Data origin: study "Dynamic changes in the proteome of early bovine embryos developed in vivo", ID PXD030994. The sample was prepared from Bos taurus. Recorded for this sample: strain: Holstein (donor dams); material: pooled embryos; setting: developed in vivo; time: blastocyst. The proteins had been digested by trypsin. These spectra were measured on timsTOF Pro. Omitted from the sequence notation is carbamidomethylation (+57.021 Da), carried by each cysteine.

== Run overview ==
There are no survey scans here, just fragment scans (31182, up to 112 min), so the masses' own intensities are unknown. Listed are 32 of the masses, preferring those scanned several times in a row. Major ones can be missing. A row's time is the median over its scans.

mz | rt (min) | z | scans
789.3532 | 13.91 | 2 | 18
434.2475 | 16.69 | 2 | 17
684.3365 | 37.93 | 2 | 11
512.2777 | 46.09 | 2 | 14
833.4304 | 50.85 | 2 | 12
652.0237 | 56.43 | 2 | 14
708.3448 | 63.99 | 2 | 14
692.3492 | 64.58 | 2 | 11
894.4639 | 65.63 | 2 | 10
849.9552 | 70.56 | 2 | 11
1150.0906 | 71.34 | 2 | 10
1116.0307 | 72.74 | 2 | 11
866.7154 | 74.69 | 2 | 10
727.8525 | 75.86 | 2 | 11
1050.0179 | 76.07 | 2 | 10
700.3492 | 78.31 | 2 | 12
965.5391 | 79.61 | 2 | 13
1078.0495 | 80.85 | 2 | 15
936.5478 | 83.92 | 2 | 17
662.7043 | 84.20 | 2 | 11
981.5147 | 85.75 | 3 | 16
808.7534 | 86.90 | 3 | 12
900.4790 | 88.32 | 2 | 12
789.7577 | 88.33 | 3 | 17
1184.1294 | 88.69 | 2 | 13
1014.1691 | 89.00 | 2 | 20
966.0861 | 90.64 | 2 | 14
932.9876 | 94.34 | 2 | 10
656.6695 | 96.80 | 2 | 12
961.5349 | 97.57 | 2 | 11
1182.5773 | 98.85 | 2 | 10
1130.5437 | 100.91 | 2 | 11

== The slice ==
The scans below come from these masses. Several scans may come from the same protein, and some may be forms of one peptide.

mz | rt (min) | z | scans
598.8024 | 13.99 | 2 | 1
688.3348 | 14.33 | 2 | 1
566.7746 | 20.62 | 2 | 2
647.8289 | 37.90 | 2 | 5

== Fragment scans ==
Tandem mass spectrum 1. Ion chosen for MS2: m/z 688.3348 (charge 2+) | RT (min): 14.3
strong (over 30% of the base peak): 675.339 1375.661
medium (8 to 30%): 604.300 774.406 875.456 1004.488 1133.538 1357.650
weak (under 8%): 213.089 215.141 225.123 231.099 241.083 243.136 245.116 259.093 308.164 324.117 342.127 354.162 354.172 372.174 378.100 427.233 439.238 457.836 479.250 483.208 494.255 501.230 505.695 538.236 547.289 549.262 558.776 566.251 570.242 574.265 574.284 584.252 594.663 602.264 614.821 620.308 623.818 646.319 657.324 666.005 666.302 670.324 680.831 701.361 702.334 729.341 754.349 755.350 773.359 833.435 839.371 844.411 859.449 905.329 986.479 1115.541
Top hit: ELEETVAGERDK
How sure: confident
Protein: Lamin-B2 (LMNB2, F1MJI7)
Identified fragments: 1375.66 prec, 675.34 y6, 774.41 y7, 604.30 y5, 875.46 y8, 1133.54 y10, 1004.49 y9, 584.25 b5-H2O, 602.26 b5, 215.14 a2, 986.48 y9-H2O, 372.17 b3, 259.09 internal EE, 547.29 y4, 354.16 b3-H2O, 549.26 b10-NH3++, 483.21 b4-H2O, 1115.54 y10-H2O, 245.12 y2-NH3, 574.27 a5, 623.82 y11++, 754.35 b7-H2O, 243.14 b2, 657.32 y6-H2O, 225.12 b2-H2O

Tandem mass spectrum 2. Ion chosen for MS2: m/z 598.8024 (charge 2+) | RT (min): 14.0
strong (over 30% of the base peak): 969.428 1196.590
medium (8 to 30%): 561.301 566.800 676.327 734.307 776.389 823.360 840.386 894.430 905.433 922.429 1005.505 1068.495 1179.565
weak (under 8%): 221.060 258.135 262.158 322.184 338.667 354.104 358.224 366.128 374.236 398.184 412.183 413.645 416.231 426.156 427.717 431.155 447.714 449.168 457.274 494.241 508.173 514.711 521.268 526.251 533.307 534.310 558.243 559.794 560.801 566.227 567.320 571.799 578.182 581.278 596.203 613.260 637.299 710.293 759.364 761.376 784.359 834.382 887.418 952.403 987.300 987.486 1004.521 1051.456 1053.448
Top hit: KVEGFDM[+15.9949]VQK
How sure: confident
Protein: Perilipin-2 (PLIN2, Q9TUM6)
Identified fragments: 1196.59 prec, 969.43 y8, 840.39 y7, 566.80 prec-CH4SO++, 823.36 b7, 776.39 y7-CH4SO, 676.33 b6, 922.43 b8, 894.43 a8, 905.43 y8-CH4SO, 1068.50 y9, 561.30 b5, 521.27 y4, 533.31 a5, 952.40 y8-NH3, 412.18 b7++, 374.24 y3, 457.27 y4-CH4SO, 759.36 b7-CH4SO, 338.67 b6++

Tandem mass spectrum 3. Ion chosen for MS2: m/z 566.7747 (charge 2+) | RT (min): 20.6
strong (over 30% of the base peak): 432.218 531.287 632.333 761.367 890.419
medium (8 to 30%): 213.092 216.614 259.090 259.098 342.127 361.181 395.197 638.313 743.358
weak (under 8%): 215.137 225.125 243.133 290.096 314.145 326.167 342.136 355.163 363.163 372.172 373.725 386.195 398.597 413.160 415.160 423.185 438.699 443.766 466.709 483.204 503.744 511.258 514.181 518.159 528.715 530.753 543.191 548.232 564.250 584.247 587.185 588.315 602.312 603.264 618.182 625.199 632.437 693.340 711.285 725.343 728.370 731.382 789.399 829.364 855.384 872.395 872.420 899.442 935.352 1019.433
Compared with scan 1, the neutral mass is about 243.12 Da lighter. Recurring here: scan 1's b2 and b3. Moved by the same mass: that scan's y5 to 361.18 (y3 here), y6 to 432.22 (y4 here), y7 to 531.29 (y5 here), y8 to 632.33 (y6 here), y9 to 761.37 (y7 here).
Top hit: ELEETVAGER
How sure: confident
Protein: Lamin-B2 (LMNB2, F1MJI7)
Identified fragments: 761.37 y7, 531.29 y5, 632.33 y6, 890.42 y8, 432.22 y4, 259.09 internal EE, 361.18 y3, 743.36 y7-H2O, 584.25 b5-H2O, 243.13 b2, 215.14 a2, 483.20 b4-H2O, 225.13 b2-H2O, 372.17 b3

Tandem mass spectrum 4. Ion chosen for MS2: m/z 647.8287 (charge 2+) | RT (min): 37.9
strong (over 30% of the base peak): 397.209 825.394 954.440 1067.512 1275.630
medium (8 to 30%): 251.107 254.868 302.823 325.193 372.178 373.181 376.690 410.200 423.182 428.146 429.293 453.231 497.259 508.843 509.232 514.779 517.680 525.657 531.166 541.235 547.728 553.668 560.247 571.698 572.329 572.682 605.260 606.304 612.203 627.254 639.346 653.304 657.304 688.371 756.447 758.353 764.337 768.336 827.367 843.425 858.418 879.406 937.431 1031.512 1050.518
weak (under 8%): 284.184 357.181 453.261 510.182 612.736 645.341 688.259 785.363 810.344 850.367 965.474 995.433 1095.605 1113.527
Top hit: QVLEGEEISYK
How sure: confident
Protein: Lamin-B2 (LMNB2, F1MJI7)
Identified fragments: 1067.51 y9, 825.39 y7, 954.44 y8, 397.21 y3, 639.35 y5, 937.43 y8-NH3, 453.23 b4-NH3, 768.34 b7-NH3, 372.18 internal EEI, 1050.52 y9-NH3, 785.36 b7

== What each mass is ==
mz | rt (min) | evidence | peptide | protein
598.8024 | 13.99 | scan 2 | KVEGFDM[+15.9949]VQK | PLIN2
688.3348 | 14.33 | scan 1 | ELEETVAGERDK | LMNB2
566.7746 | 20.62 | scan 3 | ELEETVAGER | LMNB2
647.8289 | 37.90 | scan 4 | QVLEGEEISYK | LMNB2

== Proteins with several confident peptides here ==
- Scans 1, 3 and 4: 3 peptides of Lamin-B2 (LMNB2, F1MJI7). These scans cover residues 341-352 and 513-523 of its 628 residues.